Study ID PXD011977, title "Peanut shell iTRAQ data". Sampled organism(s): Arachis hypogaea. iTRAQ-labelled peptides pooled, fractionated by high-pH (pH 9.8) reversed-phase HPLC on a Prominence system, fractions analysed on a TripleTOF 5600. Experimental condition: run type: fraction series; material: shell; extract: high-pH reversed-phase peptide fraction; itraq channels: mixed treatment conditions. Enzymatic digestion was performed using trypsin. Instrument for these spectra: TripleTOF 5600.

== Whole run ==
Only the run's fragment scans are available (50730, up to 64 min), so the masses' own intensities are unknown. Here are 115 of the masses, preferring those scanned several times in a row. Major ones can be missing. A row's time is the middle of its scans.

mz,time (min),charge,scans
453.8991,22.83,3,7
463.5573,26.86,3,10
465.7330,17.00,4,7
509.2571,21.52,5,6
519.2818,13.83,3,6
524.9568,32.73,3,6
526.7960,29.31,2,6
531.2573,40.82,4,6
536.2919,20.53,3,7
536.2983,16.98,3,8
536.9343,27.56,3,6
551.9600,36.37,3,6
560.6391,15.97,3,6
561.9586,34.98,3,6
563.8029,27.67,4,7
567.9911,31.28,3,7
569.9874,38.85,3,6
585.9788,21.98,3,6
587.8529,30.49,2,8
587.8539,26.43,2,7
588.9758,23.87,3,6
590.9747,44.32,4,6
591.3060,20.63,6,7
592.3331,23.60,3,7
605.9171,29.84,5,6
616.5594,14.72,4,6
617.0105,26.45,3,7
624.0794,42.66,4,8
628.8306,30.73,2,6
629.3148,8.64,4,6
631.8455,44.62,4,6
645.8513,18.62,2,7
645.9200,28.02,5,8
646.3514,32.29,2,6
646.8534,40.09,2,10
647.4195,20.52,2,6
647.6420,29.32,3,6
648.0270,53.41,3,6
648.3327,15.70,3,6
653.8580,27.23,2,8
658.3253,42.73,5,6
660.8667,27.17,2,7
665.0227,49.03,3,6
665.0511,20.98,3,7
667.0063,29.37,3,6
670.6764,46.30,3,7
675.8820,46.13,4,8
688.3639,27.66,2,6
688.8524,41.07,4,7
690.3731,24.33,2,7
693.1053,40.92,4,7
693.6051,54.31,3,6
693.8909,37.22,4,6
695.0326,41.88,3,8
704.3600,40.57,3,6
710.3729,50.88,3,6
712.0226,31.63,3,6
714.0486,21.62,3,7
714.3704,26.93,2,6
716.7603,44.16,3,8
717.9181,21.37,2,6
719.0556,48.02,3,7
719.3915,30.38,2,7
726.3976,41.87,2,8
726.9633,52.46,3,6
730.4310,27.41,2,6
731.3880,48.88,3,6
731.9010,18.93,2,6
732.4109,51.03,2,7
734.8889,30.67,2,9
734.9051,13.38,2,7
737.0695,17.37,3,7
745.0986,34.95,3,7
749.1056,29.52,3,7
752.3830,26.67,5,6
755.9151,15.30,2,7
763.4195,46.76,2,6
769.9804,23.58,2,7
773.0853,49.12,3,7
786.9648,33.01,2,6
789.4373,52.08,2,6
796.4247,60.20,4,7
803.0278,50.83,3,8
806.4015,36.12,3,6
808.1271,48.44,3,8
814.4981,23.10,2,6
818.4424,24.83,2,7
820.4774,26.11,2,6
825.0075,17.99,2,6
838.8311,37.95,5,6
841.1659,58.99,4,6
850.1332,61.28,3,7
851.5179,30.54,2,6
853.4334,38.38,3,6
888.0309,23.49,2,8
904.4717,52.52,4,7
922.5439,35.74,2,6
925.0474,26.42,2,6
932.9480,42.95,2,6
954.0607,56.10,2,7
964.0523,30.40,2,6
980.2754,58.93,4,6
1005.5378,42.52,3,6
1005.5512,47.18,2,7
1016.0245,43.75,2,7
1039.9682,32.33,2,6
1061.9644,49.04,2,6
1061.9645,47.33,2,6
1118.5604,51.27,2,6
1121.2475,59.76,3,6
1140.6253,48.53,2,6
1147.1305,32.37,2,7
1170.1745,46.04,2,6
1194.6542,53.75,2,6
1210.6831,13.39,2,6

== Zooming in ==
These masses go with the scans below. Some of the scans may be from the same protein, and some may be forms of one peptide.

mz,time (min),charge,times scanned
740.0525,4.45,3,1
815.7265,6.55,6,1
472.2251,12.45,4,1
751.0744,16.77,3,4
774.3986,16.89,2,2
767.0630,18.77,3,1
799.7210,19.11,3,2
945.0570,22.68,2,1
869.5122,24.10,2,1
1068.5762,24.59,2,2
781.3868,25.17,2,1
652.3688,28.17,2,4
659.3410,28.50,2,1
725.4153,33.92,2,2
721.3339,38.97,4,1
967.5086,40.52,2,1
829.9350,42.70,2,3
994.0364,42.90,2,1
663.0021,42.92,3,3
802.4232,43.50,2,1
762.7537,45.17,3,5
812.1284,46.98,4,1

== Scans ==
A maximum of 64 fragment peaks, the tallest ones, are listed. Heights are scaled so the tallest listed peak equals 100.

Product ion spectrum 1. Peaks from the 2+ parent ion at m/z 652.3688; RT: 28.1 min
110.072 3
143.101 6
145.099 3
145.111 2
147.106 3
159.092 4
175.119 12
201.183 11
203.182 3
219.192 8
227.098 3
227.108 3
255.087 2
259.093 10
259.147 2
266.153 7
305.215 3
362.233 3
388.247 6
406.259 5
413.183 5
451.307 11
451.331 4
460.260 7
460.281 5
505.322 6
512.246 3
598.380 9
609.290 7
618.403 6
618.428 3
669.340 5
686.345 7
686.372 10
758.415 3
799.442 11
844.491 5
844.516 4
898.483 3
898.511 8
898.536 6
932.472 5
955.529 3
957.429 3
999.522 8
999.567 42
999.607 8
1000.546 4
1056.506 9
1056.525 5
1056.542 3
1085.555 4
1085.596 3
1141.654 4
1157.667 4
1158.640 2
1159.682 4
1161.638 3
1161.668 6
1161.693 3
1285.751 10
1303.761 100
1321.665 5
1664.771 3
Likeliest peptide: [+304.2054]-TVLPEWVR (confidence 98%)
Fragment assignments: 175.12 y1+ | 460.26 y3+ | 686.37 y5+ | 799.44 y6+ | 898.51 y7+ | 406.26 b1+ | 505.32 b2+ | 618.40 b3+ | 844.52 b5+ | 669.34 y5-NH3+ | 1303.76 prec+ | 159.09 imm W

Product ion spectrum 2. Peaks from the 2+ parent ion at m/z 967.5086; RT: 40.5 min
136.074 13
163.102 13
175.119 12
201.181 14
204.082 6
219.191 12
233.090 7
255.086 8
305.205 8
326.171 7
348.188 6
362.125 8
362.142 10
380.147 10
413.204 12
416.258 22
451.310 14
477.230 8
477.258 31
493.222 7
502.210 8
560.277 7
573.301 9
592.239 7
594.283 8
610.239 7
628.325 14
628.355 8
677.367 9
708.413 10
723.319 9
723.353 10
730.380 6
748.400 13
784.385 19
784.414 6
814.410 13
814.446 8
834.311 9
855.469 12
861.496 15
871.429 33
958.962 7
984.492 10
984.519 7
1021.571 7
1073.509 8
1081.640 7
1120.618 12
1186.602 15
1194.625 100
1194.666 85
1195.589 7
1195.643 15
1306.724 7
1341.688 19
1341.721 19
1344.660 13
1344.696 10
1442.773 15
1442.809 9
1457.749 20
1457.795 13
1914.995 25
Likeliest peptide: [+304.2054]-GDLSALC[+57.0215]VWPDQIR (confidence 99%)
Fragment assignments: 175.12 y1+ | 416.26 y3+ | 628.33 y5+ | 814.41 y6+ | 1073.51 y8+ | 1186.60 y9+ | 1344.66 y11+ | 1457.75 y12+ | 477.26 b2+ | 677.37 b4+ | 748.40 b5+ | 861.50 b6+ | 1120.62 b8+

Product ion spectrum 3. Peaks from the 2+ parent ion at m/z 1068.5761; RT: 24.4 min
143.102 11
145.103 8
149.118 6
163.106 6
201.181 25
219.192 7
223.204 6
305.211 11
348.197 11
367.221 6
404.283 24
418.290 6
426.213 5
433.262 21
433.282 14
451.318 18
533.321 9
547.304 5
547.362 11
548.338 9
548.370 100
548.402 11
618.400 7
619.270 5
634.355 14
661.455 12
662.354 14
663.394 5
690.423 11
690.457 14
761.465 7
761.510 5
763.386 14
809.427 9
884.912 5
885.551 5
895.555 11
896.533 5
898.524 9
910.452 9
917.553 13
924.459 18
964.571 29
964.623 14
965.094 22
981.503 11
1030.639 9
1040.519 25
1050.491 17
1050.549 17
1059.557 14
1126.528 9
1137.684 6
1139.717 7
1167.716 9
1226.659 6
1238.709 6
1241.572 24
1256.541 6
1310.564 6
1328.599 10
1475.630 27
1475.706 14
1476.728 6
Likeliest peptide: [+304.2054]-QGGSEFSEDSFIPK[+304.2054] (confidence 99%)
Fragment assignments: 451.32 y1+ | 548.37 y2+ | 661.46 y3+ | 895.56 y5+ | 1226.66 y8+ | 547.30 b3+ | 634.36 b4+ | 763.39 b5+ | 910.45 b6+ | 1126.53 b8+ | 1241.57 b9+ | 1328.60 b10+ | 1310.56 b10-H2O+ | 1059.56 prec-H2O++ | 305.21 intact tag

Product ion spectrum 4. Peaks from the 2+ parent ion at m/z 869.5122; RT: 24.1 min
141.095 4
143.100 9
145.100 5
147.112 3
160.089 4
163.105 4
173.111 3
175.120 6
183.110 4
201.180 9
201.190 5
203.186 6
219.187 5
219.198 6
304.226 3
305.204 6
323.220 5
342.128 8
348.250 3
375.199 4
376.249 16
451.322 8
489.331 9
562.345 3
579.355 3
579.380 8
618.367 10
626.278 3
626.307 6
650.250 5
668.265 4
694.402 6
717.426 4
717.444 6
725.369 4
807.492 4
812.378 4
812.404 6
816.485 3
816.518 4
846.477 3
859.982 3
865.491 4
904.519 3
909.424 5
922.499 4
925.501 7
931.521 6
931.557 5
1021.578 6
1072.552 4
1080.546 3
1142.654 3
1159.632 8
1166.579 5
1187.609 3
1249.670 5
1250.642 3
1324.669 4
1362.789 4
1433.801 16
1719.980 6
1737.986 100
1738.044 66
Likeliest peptide: [+304.2054]-AIEVVDLDQK[+304.2054] (confidence 99%)
Fragment assignments: 451.32 y1+ | 579.38 y2+ | 694.40 y3+ | 807.49 y4+ | 922.50 y5+ | 1021.58 y6+ | 1249.67 y8+ | 1362.79 y9+ | 376.25 b1+ | 489.33 b2+ | 618.37 b3+ | 717.44 b4+ | 816.52 b5+ | 931.56 b6+ | 1159.63 b8+ | 562.35 y2-NH3+ | 904.52 y5-H2O+ | 348.25 a1+

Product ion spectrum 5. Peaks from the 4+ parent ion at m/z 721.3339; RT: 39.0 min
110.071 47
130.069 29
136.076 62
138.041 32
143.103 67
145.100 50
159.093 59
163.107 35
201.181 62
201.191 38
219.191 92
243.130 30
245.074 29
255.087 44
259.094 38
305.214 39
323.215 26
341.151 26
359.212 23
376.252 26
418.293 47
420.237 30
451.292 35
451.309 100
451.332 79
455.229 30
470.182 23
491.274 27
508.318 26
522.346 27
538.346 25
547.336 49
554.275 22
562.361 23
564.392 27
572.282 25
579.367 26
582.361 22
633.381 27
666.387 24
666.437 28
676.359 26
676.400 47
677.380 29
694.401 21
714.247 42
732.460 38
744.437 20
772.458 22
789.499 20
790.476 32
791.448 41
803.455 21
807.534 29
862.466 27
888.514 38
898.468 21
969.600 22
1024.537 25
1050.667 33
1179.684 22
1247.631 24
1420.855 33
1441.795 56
Likeliest peptide: [+304.2054]-IEEIVDDEMPENEEDPDQK[+304.2054] (confidence 90%)
Fragment assignments: 451.31 y1+ | 579.37 y2+ | 694.40 y3+ | 791.45 y4+ | 418.29 b1+ | 547.34 b2+ | 888.51 b5+ | 1247.63 b8+ | 676.40 y3-H2O+ | 677.38 y3-NH3+

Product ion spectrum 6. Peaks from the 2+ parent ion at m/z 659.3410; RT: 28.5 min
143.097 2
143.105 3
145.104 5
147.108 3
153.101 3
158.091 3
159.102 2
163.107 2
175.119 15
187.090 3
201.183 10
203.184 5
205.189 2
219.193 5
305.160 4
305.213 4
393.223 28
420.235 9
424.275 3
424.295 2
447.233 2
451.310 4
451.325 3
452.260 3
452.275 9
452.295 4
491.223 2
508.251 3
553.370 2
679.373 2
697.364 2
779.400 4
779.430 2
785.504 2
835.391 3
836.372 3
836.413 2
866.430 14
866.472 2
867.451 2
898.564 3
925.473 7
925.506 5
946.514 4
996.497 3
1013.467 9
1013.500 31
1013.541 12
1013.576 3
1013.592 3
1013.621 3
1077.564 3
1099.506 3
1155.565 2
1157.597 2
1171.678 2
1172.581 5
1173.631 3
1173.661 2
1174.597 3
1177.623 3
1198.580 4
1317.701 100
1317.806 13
Likeliest peptide: [+304.2054]-FSGTIDAFR (confidence 99%)
Fragment assignments: 175.12 y1+ | 393.22 y3+ | 508.25 y4+ | 779.40 y7+ | 866.43 y8+ | 452.28 b1+ | 925.51 b6+ | 158.09 y1-NH3+ | 305.16 y2-NH3+ | 491.22 y4-NH3+ | 679.37 b4-H2O+ | 1317.70 prec+ | 305.21 intact tag

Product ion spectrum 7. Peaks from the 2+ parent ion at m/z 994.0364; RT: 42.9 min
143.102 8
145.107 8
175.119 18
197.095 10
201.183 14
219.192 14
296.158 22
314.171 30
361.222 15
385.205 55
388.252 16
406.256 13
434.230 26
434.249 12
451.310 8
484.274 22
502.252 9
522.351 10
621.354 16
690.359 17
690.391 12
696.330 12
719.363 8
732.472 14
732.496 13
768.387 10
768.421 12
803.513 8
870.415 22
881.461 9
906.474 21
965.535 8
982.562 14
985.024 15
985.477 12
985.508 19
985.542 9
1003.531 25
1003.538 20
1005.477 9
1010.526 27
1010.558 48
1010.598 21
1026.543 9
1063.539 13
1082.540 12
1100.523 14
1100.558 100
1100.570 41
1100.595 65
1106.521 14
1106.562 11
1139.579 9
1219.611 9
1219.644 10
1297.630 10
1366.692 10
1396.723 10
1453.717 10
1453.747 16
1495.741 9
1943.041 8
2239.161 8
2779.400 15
Likeliest peptide: [+304.2054]-TQSFLTWESLESVR (confidence 99%)
Fragment assignments: 175.12 y1+ | 361.22 y3+ | 690.39 y6+ | 1106.56 y9+ | 1219.64 y10+ | 1366.69 y11+ | 1453.75 y12+ | 406.26 b1+ | 621.35 b3+ | 768.42 b4+ | 982.56 b6+ | 965.54 b6-NH3+ | 985.02 prec-H2O++ | 985.51 prec-NH3++

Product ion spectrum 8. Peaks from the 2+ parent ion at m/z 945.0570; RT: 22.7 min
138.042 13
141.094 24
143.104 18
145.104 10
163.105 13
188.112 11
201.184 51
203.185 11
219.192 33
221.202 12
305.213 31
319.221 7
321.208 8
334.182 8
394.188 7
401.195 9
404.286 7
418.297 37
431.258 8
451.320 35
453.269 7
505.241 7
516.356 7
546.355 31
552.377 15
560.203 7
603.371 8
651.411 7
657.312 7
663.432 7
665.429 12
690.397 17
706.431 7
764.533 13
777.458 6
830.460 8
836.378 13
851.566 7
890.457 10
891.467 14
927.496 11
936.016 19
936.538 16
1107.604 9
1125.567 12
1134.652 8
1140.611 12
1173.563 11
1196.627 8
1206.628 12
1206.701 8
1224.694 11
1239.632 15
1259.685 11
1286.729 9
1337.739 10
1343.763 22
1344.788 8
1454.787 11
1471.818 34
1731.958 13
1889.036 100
Likeliest peptide: [+304.2054]-IQGSSNFSVLTK[+304.2054] (confidence 99%)
Fragment assignments: 451.32 y1+ | 552.38 y2+ | 764.53 y4+ | 851.57 y5+ | 1286.73 y9+ | 1343.76 y10+ | 1471.82 y11+ | 418.30 b1+ | 546.36 b2+ | 603.37 b3+ | 690.40 b4+ | 891.47 b6+ | 1125.57 b8+ | 1337.74 b10+ | 1454.79 y11-NH3+ | 1206.63 b9-H2O+ | 936.54 prec-NH3++ | 305.21 intact tag

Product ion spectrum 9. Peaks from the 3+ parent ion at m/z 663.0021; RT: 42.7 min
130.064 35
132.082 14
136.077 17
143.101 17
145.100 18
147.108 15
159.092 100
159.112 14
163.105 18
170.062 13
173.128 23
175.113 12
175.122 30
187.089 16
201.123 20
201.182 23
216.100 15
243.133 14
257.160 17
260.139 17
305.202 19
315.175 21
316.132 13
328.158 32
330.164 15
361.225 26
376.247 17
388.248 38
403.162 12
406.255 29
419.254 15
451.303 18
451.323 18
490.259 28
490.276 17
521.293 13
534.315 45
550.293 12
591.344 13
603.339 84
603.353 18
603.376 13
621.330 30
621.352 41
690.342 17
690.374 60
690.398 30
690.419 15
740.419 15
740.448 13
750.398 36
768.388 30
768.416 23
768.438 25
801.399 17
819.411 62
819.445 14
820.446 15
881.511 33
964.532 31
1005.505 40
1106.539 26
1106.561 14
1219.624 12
Same neutral mass as scan 7, at another charge and at about the same time. Recurring here: that scan's b1+, b3+, b4+, y3+, y6+, y9+ and y10+.
Likeliest peptide: [+304.2054]-TQSFLTWESLESVR (confidence 99%)
Fragment assignments: 361.23 y3+ | 490.26 y4+ | 603.35 y5+ | 690.37 y6+ | 819.41 y7+ | 1005.51 y8+ | 1106.54 y9+ | 1219.62 y10+ | 406.26 b1+ | 534.32 b2+ | 621.35 b3+ | 768.42 b4+ | 881.51 b5+ | 257.16 y2-NH3+ | 801.40 y7-H2O+ | 603.34 b3-H2O+ | 750.40 b4-H2O+ | 964.53 b6-H2O+ | 740.42 a4+ | 173.13 internal SL-CO | 201.12 internal SL | 243.13 internal LE | 330.16 internal ESL | 403.16 internal WES | 159.09 imm W

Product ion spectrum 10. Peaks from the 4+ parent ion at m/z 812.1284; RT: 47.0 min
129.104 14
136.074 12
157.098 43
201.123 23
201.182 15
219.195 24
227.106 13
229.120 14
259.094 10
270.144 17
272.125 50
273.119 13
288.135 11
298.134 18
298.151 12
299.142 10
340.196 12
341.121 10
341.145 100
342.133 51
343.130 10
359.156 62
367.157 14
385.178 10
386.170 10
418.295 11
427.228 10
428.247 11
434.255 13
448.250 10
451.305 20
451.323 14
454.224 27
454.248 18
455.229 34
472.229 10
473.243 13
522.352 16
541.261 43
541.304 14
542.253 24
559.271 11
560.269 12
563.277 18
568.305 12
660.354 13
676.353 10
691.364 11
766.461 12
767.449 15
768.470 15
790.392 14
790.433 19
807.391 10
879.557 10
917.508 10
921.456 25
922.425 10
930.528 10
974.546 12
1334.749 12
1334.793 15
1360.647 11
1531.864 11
Likeliest peptide: [+304.2054]-EQEVMNNYEVQTDPEVLDMLDTATR at M+1 (confidence 40%); else [+304.2054]-EQEVMNN[+0.9840]YEVQTDPEVLDMLDTATR (confidence 25%); else [+304.2054]-EQEVMN[+0.9840]NYEVQTDPEVLDMLDTATR (confidence 20%); else another sequence or form (confidence 15%)
Fragment assignments for the leading candidate: 448.25 y4+ | 563.28 y5+ | 676.35 y6+ | 807.39 y7+ | 922.43 y8+ | 434.26 b1+ | 691.36 b3+ | 790.43 b4+ | 921.46 b5+ | 559.27 y10-NH3++ | 136.07 imm Y

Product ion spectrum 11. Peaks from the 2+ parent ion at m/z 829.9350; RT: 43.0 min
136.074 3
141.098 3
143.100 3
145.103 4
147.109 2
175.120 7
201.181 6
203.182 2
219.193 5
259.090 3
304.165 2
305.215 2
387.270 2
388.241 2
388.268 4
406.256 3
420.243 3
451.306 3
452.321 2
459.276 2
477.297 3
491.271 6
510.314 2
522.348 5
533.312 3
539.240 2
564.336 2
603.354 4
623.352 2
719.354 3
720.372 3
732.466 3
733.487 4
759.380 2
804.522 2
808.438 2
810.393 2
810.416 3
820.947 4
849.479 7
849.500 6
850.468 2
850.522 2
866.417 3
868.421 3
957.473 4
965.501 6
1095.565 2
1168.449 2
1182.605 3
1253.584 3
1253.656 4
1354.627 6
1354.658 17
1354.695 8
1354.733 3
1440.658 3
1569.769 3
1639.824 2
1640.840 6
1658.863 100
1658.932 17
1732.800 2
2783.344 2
Likeliest peptide: [+304.2054]-TASMDFVSELVR (confidence 90%)
Fragment assignments: 175.12 y1+ | 387.27 y3+ | 603.35 y5+ | 849.48 y7+ | 1095.57 y9+ | 1182.61 y10+ | 406.26 b1+ | 477.30 b2+ | 564.34 b3+ | 810.39 b5+ | 957.47 b6+ | 820.95 prec-H2O++ | 305.22 intact tag

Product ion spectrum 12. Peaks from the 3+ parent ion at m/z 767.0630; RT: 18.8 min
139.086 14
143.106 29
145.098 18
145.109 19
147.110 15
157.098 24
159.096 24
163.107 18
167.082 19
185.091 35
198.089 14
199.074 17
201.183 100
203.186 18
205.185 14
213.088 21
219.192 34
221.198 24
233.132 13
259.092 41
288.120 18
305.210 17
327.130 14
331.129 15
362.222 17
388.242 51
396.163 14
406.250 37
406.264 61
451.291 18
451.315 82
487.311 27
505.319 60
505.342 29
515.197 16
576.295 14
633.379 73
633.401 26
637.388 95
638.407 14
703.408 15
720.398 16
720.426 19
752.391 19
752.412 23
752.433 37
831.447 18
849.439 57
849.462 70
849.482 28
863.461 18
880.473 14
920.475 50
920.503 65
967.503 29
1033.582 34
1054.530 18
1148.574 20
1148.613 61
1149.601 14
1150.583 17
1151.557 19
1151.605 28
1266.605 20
Likeliest peptide: [+304.2054]-TVQSEAIDPSSQDWK[+304.2054] (confidence 99%)
Fragment assignments: 451.32 y1+ | 637.39 y2+ | 752.43 y3+ | 880.47 y4+ | 967.50 y5+ | 1054.53 y6+ | 1151.61 y7+ | 576.30 y7++ | 1266.61 y8+ | 406.26 b1+ | 505.32 b2+ | 633.38 b3+ | 720.43 b4+ | 849.46 b5+ | 920.50 b6+ | 1033.58 b7+ | 1148.61 b8+ | 863.46 y4-NH3+ | 487.31 b2-H2O+ | 831.45 b5-H2O+ | 157.10 internal PS-CO | 167.08 internal PS-H2O | 185.09 internal PS | 213.09 internal DP | 288.12 internal SEA | 305.21 intact tag

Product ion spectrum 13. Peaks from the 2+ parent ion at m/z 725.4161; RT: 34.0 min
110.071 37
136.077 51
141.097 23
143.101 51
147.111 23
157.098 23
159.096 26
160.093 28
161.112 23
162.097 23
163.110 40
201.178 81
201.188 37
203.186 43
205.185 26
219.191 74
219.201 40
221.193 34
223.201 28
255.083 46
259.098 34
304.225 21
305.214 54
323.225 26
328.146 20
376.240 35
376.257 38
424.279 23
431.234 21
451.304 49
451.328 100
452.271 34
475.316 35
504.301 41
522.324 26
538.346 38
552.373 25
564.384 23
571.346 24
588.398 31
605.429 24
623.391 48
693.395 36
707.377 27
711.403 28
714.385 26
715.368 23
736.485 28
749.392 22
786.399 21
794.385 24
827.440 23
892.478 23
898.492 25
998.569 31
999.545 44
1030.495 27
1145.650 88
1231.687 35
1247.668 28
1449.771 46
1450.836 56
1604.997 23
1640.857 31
Likeliest peptide: [+304.2054]-FFDLATK[+304.2054] (confidence 90%)
Fragment assignments: 552.37 y2+ | 623.39 y3+ | 736.49 y4+ | 998.57 y6+ | 714.39 b3+ | 898.49 b5+ | 999.55 b6+ | 424.28 a1+ | 571.35 a2+ | 305.21 intact tag

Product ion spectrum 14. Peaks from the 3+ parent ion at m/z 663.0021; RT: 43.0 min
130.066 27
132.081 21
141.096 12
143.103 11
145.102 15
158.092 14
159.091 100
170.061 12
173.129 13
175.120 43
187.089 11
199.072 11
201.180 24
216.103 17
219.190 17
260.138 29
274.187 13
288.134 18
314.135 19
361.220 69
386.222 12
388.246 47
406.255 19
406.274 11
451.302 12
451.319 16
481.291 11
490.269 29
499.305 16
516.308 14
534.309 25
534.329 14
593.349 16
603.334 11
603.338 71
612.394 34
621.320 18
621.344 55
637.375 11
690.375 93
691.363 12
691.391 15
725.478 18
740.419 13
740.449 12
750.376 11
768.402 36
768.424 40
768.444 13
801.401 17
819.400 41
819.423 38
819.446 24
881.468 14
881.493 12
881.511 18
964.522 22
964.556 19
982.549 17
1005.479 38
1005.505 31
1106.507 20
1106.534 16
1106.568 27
The same precursor as scan 9 and at about the same time. Shared peaks include that scan's b4+, b5+, y3+, y4+, y6+, y7+, y8+ and y9+.
Likeliest peptide: [+304.2054]-TQSFLTWESLESVR (confidence 99%)
Fragment assignments: 175.12 y1+ | 274.19 y2+ | 361.22 y3+ | 490.27 y4+ | 603.34 y5+ | 690.38 y6+ | 819.42 y7+ | 1005.51 y8+ | 1106.53 y9+ | 406.26 b1+ | 534.31 b2+ | 621.34 b3+ | 768.42 b4+ | 881.51 b5+ | 982.55 b6+ | 158.09 y1-NH3+ | 801.40 y7-H2O+ | 516.31 b2-H2O+ | 964.56 b6-H2O+ | 593.35 a3+ | 740.42 a4+ | 260.14 internal TW-CO | 288.13 internal TW | 159.09 imm W

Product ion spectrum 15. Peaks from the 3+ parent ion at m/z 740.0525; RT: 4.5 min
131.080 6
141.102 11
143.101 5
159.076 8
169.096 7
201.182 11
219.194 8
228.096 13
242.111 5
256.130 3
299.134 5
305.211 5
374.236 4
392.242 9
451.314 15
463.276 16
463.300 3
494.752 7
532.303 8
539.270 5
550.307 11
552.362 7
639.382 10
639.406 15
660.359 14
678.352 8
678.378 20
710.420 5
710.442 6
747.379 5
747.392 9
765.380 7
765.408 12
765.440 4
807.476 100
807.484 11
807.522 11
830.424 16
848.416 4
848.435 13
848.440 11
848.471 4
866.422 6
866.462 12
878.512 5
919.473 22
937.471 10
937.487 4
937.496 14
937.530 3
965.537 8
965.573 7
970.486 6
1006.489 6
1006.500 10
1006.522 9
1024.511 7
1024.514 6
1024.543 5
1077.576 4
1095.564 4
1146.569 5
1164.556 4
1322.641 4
Likeliest peptide: [+304.2054]-SASQSTASASASAPASTK[+304.2054] (confidence 99%)
Fragment assignments: 451.31 y1+ | 552.36 y2+ | 639.41 y3+ | 710.44 y4+ | 807.48 y5+ | 878.51 y6+ | 965.57 y7+ | 392.24 b1+ | 463.28 b2+ | 550.31 b3+ | 678.38 b4+ | 765.41 b5+ | 866.46 b6+ | 937.49 b7+ | 1024.51 b8+ | 1095.56 b9+ | 532.30 b3-H2O+ | 660.36 b4-H2O+ | 747.39 b5-H2O+ | 848.44 b6-H2O+ | 919.47 b7-H2O+ | 1006.50 b8-H2O+ | 1322.64 b12-H2O+ | 256.13 internal SAP | 305.21 intact tag

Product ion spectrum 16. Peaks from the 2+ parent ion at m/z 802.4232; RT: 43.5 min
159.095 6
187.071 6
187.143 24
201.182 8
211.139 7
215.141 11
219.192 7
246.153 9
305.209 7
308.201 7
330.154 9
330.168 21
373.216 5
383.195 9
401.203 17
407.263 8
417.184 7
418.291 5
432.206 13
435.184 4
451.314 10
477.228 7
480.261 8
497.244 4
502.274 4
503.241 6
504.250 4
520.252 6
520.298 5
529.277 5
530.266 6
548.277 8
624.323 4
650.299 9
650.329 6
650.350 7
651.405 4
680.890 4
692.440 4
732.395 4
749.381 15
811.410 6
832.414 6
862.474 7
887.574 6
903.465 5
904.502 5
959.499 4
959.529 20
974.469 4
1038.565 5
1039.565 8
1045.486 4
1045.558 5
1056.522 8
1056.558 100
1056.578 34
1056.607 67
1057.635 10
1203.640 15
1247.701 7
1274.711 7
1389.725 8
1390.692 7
Likeliest peptide: TLDAFPPIVFAGEAR (confidence 99%)
Fragment assignments: 246.15 y2+ | 650.33 y6+ | 749.38 y7+ | 862.47 y8+ | 959.53 y9+ | 480.26 y9++ | 1056.58 y10+ | 1203.64 y11+ | 1274.71 y12+ | 1389.73 y13+ | 215.14 b2+ | 330.17 b3+ | 401.20 b4+ | 548.28 b5+ | 1038.57 y10-H2O+ | 1039.57 y10-NH3+ | 383.20 b4-H2O+ | 530.27 b5-H2O+ | 187.14 a2+ | 407.26 internal PPIV

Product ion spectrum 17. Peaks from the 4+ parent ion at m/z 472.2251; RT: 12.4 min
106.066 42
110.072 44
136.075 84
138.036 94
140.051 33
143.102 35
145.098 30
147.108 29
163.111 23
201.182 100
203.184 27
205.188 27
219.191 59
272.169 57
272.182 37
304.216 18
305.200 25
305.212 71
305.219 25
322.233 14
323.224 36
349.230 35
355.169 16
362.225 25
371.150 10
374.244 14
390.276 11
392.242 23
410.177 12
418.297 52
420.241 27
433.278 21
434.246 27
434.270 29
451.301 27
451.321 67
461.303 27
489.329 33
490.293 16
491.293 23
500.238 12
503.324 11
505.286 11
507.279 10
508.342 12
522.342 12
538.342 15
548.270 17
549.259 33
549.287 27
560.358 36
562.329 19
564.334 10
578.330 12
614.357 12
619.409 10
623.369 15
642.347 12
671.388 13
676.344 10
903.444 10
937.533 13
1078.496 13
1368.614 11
Likeliest peptide: no peptide assigned

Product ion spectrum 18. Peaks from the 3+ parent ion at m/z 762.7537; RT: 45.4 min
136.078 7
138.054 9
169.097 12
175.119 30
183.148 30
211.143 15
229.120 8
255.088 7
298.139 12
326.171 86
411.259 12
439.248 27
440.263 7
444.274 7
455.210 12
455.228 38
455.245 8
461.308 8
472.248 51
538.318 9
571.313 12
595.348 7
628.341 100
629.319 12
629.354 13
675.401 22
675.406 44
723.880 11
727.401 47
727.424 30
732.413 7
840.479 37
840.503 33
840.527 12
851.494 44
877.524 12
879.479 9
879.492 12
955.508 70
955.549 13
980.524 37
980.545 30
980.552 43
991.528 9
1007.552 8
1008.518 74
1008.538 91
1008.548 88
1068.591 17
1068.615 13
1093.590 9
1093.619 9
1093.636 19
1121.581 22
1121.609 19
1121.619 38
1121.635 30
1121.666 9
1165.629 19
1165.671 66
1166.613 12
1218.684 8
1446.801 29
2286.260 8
Likeliest peptide: [+304.2054]-RVDGFEIPLDLVGVPAER (confidence 99%)
Fragment assignments: 175.12 y1+ | 472.25 y4+ | 571.31 y5+ | 628.34 y6+ | 727.40 y7+ | 840.50 y8+ | 955.51 y9+ | 1068.62 y10+ | 1165.67 y11+ | 461.31 b1+ | 675.41 b3+ | 879.49 b5+ | 1008.54 b6+ | 1121.62 b7+ | 1218.68 b8+ | 1446.80 b10+ | 455.23 y4-NH3+ | 991.53 b6-NH3+ | 980.55 a6+ | 1093.62 a7+ | 2286.26 prec+ | 169.10 internal PA | 183.15 internal IP-CO | 211.14 internal IP | 298.14 internal PAE | 326.17 internal PLD | 538.32 internal PLDLV

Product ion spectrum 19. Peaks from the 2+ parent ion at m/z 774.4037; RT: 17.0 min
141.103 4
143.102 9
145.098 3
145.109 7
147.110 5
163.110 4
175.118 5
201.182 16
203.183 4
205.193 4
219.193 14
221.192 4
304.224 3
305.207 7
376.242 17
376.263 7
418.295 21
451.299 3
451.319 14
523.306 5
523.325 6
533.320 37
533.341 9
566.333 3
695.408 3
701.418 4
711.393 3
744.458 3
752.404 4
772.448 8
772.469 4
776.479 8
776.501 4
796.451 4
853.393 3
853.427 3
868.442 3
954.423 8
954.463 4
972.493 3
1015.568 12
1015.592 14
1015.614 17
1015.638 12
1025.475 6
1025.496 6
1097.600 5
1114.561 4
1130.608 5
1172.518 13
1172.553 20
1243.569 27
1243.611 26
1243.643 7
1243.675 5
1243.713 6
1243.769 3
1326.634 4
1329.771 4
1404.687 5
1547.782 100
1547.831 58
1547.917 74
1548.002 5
Likeliest peptide: [+304.2054]-AFATGGYAAMQR (confidence 90%)
Fragment assignments: 175.12 y1+ | 853.39 y8+ | 954.46 y9+ | 1025.48 y10+ | 1172.55 y11+ | 523.33 b2+ | 695.41 b4+ | 972.49 b7+ | 1114.56 b9+ | 1547.78 prec+

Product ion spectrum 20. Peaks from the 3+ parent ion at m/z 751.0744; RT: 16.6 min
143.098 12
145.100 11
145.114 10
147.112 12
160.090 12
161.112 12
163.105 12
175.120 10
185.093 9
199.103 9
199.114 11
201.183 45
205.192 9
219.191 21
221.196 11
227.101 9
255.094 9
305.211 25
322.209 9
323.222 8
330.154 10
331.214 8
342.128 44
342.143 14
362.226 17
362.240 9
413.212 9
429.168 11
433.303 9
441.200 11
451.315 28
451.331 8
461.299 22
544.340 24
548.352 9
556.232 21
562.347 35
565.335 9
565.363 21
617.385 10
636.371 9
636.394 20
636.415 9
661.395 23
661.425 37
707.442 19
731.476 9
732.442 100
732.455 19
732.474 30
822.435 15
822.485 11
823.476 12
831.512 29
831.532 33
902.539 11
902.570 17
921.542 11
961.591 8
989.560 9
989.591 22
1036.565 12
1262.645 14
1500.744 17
Likeliest peptide: [+304.2054]-GVTVAVASPEDVDAANK[+304.2054] (confidence 99%)
Fragment assignments: 451.32 y1+ | 565.36 y2+ | 636.39 y3+ | 707.44 y4+ | 921.54 y6+ | 1036.57 y7+ | 1262.65 y9+ | 362.24 b1+ | 461.30 b2+ | 562.35 b3+ | 661.43 b4+ | 732.46 b5+ | 831.53 b6+ | 902.57 b7+ | 989.59 b8+ | 544.34 b3-H2O+ | 433.30 a2+ | 342.13 internal PED | 441.20 internal PEDV

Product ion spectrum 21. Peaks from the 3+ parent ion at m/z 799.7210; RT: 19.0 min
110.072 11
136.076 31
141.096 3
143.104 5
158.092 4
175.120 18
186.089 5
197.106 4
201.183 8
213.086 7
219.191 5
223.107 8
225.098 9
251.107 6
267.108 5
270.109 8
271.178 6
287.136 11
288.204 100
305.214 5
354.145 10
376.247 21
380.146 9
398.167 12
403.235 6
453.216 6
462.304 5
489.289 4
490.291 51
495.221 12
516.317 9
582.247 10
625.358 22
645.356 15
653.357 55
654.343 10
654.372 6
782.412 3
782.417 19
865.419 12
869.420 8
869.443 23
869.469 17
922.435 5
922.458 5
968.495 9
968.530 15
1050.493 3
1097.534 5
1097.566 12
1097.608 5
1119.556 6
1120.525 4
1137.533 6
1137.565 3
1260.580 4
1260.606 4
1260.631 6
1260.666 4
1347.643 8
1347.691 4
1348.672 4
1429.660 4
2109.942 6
Likeliest peptide: [+304.2054]-ANYPDGQSYEVSHEIDLR (confidence 99%)
Fragment assignments: 175.12 y1+ | 288.20 y2+ | 403.24 y3+ | 516.32 y4+ | 645.36 y5+ | 782.42 y6+ | 869.44 y7+ | 968.53 y8+ | 1097.57 y9+ | 1260.63 y10+ | 1347.64 y11+ | 376.25 b1+ | 490.29 b2+ | 653.36 b3+ | 865.42 b5+ | 922.46 b6+ | 1137.53 b8+ | 1429.66 b10+ | 2109.94 b16+ | 158.09 y1-NH3+ | 271.18 y2-NH3+ | 1119.56 b8-H2O+ | 1120.53 b8-NH3+ | 462.30 a2+ | 625.36 a3+ | 186.09 internal GQ | 213.09 internal PD | 225.10 internal SH | 267.11 internal HE | 270.11 internal PDG | 380.15 internal SYE | 398.17 internal PDGQ | 495.22 internal HEID | 110.07 imm H | 136.08 imm Y | 305.21 intact tag

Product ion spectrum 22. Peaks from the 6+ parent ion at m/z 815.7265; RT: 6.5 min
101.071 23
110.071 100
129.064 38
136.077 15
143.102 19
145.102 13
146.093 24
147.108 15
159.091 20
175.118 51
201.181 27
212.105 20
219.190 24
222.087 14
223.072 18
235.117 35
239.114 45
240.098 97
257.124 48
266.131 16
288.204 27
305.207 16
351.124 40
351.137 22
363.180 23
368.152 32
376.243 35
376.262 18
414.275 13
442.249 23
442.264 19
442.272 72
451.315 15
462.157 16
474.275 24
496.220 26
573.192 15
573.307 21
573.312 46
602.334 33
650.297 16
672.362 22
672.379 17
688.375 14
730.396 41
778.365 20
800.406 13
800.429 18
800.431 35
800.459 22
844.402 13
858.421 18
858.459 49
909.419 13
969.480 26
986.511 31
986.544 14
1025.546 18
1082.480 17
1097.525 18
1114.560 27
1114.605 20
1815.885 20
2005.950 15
Likeliest peptide: [+304.2054]-HMVQPQHPHQYQHYQQNQQQHQQQQQQQQQQQWLR (confidence 90%)
Fragment assignments: 175.12 y1+ | 288.20 y2+ | 474.28 y3+ | 602.33 y4+ | 730.40 y5+ | 858.46 y6+ | 986.51 y7+ | 1114.56 y8+ | 442.27 b1+ | 573.31 b2+ | 672.38 b3+ | 800.43 b4+ | 1025.55 b6+ | 1815.89 b12+ | 969.48 y7-NH3+ | 414.28 a1+ | 101.07 imm Q | 110.07 imm H | 136.08 imm Y | 159.09 imm W

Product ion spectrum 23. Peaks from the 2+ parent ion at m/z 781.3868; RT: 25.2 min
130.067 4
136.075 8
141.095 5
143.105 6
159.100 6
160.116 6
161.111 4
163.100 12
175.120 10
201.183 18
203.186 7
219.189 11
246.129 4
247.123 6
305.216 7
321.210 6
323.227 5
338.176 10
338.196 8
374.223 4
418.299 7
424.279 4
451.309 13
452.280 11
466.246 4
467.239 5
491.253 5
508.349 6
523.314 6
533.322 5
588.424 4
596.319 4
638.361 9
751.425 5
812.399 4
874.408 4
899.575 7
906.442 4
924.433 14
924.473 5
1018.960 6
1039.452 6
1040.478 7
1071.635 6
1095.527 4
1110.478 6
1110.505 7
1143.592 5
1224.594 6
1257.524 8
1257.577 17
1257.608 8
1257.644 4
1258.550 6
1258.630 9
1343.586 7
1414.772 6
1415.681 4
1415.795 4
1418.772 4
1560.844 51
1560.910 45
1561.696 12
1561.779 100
Likeliest peptide: [+304.2054]-FADLTNEEYR (confidence 90%)
Fragment assignments: 175.12 y1+ | 338.18 y2+ | 924.43 y7+ | 1039.45 y8+ | 1110.51 y9+ | 452.28 b1+ | 523.31 b2+ | 751.43 b4+ | 1224.59 b8+ | 906.44 y7-H2O+ | 424.28 a1+ | 136.08 imm Y

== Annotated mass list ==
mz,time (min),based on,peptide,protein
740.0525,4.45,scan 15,[+304.2054]-SASQSTASASASAPASTK[+304.2054],Phospho-2-dehydro-3-deoxyheptonate aldolase (A0A445BAL3)
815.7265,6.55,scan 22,[+304.2054]-HMVQPQHPHQYQHYQQNQQQHQQQQQQQQQQQWLR,a variant or close relative of RNA helicase (A0A445ABD6)
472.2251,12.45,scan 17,not assigned,-
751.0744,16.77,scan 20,[+304.2054]-GVTVAVASPEDVDAANK[+304.2054],Peptidase M16C associated domain-containing protein (A0A445BKQ6)
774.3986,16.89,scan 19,[+304.2054]-AFATGGYAAMQR,Phospho-2-dehydro-3-deoxyheptonate aldolase (A0A445BAL3)
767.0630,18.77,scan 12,[+304.2054]-TVQSEAIDPSSQDWK[+304.2054],RNA helicase (A0A445ABD6)
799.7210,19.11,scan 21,[+304.2054]-ANYPDGQSYEVSHEIDLR,Alpha-methyl-mannoside-specific lectin (A0A444XTG3)
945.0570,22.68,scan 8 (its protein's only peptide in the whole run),[+304.2054]-IQGSSNFSVLTK[+304.2054],2-carboxy-D-arabinitol-1-phosphatase (A0A445E4X6) (rests on one peptide)
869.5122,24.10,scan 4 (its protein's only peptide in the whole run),[+304.2054]-AIEVVDLDQK[+304.2054],PUM-HD domain-containing protein (A0A444Y875) (rests on one peptide)
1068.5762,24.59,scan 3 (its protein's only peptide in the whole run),[+304.2054]-QGGSEFSEDSFIPK[+304.2054],Nitrogen regulatory protein P-II (A0A444YIU5) (rests on one peptide)
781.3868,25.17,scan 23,[+304.2054]-FADLTNEEYR,Cysteine proteinase (A0A445CXS3)
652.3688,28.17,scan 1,[+304.2054]-TVLPEWVR,Alpha-methyl-mannoside-specific lectin (A0A444XTG3)
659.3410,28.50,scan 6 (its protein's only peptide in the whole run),[+304.2054]-FSGTIDAFR,Mitochondrial carnitine/acylcarnitine carrier-like protein (A0A444WVX3) (rests on one peptide)
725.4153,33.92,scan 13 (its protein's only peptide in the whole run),[+304.2054]-FFDLATK[+304.2054],Bet v I/Major latex protein domain-containing protein (A0A444XZY2) (rests on one peptide)
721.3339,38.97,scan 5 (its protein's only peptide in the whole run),[+304.2054]-IEEIVDDEMPENEEDPDQK[+304.2054],peptidylprolyl isomerase (A0A444Z830) (rests on one peptide)
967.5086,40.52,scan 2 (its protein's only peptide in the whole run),[+304.2054]-GDLSALC[+57.0215]VWPDQIR,Aspergillus nuclease S1 (A0A444ZXD9) (rests on one peptide)
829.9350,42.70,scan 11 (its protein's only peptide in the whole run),[+304.2054]-TASMDFVSELVR,Importin N-terminal domain-containing protein (A0A445DAJ0) (rests on one peptide)
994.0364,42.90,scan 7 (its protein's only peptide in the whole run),[+304.2054]-TQSFLTWESLESVR,Isocitrate dehydrogenase [NAD] catalytic subunit 5 (A0A445BPN2) (rests on one peptide)
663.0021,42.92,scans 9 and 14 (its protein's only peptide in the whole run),[+304.2054]-TQSFLTWESLESVR,Isocitrate dehydrogenase [NAD] catalytic subunit 5 (A0A445BPN2) (rests on one peptide)
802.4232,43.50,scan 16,TLDAFPPIVFAGEAR,a variant or close relative of Phospho-2-dehydro-3-deoxyheptonate aldolase (A0A445BAL3)
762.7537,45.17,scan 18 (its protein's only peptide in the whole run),[+304.2054]-RVDGFEIPLDLVGVPAER,NAD-dependent epimerase/dehydratase domain-containing protein (A0A444WVP5) (rests on one peptide)
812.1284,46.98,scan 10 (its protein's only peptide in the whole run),[+304.2054]-EQEVMNNYEVQTDPEVLDMLDTATR at M+1 (only a guess),"UspA domain-containing protein (A0A445E443), if the peptide is right (rests on one peptide)"

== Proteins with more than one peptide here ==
- Scans 1 and 21: 2 peptides of Alpha-methyl-mannoside-specific lectin (Ahy_B09g098980, A0A444XTG3). These scans cover residues 206-231 of its 270 residues.
- Scans 12 and 22: 2 peptides of RNA helicase (Ahy_B02g057246, A0A445ABD6) or of its close relatives.
- Scans 15, 16 and 19: 3 peptides of Phospho-2-dehydro-3-deoxyheptonate aldolase (Ahy_A10g050833, A0A445BAL3) or of its close relatives.